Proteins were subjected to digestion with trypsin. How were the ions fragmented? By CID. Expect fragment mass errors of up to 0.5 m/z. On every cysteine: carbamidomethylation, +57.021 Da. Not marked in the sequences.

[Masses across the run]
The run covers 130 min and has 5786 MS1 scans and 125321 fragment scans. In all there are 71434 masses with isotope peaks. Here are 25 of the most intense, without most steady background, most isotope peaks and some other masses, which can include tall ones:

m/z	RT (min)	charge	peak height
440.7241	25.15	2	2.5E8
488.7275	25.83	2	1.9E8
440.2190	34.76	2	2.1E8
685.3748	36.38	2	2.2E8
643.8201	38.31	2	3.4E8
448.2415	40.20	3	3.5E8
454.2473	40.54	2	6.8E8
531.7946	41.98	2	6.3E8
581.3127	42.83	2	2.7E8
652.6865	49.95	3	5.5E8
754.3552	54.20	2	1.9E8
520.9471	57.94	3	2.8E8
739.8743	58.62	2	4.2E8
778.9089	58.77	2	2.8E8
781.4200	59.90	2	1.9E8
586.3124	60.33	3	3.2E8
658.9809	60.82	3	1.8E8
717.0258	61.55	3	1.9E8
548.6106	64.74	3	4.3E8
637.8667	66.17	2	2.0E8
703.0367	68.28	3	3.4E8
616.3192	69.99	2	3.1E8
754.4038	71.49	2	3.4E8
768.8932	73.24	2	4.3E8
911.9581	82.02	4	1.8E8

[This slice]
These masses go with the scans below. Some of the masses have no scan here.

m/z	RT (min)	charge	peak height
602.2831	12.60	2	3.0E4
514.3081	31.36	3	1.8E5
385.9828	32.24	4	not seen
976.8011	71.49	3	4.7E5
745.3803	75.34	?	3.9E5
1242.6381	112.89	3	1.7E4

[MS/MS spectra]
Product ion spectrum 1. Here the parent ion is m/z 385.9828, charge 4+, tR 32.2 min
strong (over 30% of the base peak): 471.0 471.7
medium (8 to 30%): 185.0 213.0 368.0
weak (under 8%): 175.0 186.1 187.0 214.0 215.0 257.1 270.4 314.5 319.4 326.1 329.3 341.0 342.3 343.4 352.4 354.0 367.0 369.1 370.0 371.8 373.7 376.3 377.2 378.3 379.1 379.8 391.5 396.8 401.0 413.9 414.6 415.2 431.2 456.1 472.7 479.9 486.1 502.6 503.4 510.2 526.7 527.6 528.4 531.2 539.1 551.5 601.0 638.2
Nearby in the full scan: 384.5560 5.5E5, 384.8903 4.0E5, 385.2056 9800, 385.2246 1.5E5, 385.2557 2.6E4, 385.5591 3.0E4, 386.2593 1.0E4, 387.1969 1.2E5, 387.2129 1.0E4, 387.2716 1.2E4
Candidate: KEEVPPPKVPVPPK
Reliability: likely, 80%
Runners-up: none of these (long shot, 20%)
Peak annotations: b3-18(2+) = 185.0 | b10(3+) = 368.0 | b10(2+) = 551.5

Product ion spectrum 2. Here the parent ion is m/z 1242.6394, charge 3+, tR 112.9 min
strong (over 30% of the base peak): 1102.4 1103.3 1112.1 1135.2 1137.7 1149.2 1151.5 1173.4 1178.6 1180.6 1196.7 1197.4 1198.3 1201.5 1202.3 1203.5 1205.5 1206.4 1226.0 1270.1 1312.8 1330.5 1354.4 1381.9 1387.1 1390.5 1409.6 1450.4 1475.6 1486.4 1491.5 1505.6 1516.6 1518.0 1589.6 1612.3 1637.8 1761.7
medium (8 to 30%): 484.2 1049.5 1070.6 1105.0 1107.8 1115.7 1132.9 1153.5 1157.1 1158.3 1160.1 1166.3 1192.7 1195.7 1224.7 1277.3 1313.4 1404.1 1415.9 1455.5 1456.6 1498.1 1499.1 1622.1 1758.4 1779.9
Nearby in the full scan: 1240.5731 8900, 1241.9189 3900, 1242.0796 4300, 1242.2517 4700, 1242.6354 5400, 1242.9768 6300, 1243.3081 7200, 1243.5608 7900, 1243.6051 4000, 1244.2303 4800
Candidate: TGVLIPIPQYPLYSAALAELDAVQ(+0.98)VDYYLDEER
Reliability: long shot, 30%
Runners-up: TGVLIPIPQYPLYSAALAELDAVQVDYYLDEER with an M+1 precursor (long shot, 15%); none of these (toss-up, 55%)
Peak annotations (top candidate): b5 = 484.2 | y8 = 1102.4 | y8 iso1 = 1103.3 | b22(2+) = 1149.2 | y9 = 1201.5 | b25(2+) = 1312.8 | y10 = 1330.5 | y24(2+) = 1404.1 | y26(2+) = 1516.6 | y28(2+) = 1622.1

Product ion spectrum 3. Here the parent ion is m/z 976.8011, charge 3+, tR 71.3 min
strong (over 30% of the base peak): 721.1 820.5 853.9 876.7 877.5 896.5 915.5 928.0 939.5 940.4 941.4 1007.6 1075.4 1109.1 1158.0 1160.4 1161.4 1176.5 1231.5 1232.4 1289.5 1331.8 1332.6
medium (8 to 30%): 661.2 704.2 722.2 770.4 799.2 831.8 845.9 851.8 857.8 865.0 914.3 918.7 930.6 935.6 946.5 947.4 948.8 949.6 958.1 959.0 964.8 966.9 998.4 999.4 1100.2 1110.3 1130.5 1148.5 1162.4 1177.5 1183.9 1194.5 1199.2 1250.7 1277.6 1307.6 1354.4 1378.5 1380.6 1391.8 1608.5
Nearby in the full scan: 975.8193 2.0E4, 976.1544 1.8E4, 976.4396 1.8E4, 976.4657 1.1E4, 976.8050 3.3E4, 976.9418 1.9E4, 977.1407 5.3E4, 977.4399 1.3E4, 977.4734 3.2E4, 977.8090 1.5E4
Candidate: AGHPFMWNEHLGYVLTCPSN(+0.98)LGTGLR
Reliability: toss-up, 40%
Runners-up: none of these (toss-up, 60%)
Peak annotations: b11(2+) = 661.2 | b14(2+) = 820.5 | b15(2+) = 876.7 | y9 = 915.5 | b8 = 941.4 | b17-18(2+) = 998.4 | b17(2+) = 1007.6 | y10 = 1075.4 | y11 = 1176.5 | y11 iso1 = 1177.5 | y12 = 1289.5 | y23(2+) = 1332.6

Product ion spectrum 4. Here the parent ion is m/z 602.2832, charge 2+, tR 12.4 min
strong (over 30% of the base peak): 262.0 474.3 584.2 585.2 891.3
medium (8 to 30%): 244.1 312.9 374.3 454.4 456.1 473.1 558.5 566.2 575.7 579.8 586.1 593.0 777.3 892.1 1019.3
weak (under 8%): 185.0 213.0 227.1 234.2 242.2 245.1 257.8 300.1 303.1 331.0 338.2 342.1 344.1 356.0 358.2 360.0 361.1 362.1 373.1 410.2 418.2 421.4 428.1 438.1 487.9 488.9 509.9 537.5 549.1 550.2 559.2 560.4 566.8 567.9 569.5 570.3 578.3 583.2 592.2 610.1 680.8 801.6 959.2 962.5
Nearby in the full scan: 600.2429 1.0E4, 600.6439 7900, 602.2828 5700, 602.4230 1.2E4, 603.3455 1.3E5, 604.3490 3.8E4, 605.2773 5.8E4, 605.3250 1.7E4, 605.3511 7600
Candidate: SPGANSNSASSPK
Reliability: near certain, 99%
Peak annotations: b2 = 185.0 | y2-17 = 227.1 | y2 = 244.1 | b4 = 312.9 | y3 = 331.0 | y4 = 418.2 | y12(2+) = 558.5 | parent-18(2+) = 593.0 | y8 = 777.3 | y9 = 891.3 | y10 = 962.5 | y11 = 1019.3

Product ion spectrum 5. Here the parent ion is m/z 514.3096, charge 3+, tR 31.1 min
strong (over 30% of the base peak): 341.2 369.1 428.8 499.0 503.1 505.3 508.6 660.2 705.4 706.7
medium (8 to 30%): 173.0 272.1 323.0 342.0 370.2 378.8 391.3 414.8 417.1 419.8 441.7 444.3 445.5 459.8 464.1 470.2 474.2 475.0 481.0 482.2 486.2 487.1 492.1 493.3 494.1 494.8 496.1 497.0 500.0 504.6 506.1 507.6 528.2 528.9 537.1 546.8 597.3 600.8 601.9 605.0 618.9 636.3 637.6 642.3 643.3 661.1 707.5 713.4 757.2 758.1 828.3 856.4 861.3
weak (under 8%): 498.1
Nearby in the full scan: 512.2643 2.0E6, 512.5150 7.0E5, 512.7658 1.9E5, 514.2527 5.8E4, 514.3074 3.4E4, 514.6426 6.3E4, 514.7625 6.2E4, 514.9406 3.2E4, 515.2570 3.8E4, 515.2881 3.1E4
Candidate: KEEVPPPKVPVPPK
Reliability: near certain, 99%
Peak annotations: y3 = 341.2 | y12(3+) = 428.8 | b4 = 486.2 | b9(2+) = 503.1 | parent-18(3+) = 508.6 | y5 = 537.1 | b11(2+) = 600.8 | y6 = 636.3 | y13(2+) = 706.7

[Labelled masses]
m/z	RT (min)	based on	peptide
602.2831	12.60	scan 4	SPGANSNSASSPK
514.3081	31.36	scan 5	KEEVPPPKVPVPPK
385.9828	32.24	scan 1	KEEVPPPKVPVPPK (uncertain)
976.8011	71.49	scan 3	AGHPFMWNEHLGYVLTCPSN(+0.98)LGTGLR (only a guess)
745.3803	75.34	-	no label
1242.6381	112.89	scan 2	TGVLIPIPQYPLYSAALAELDAVQ(+0.98)VDYYLDEER (only a guess)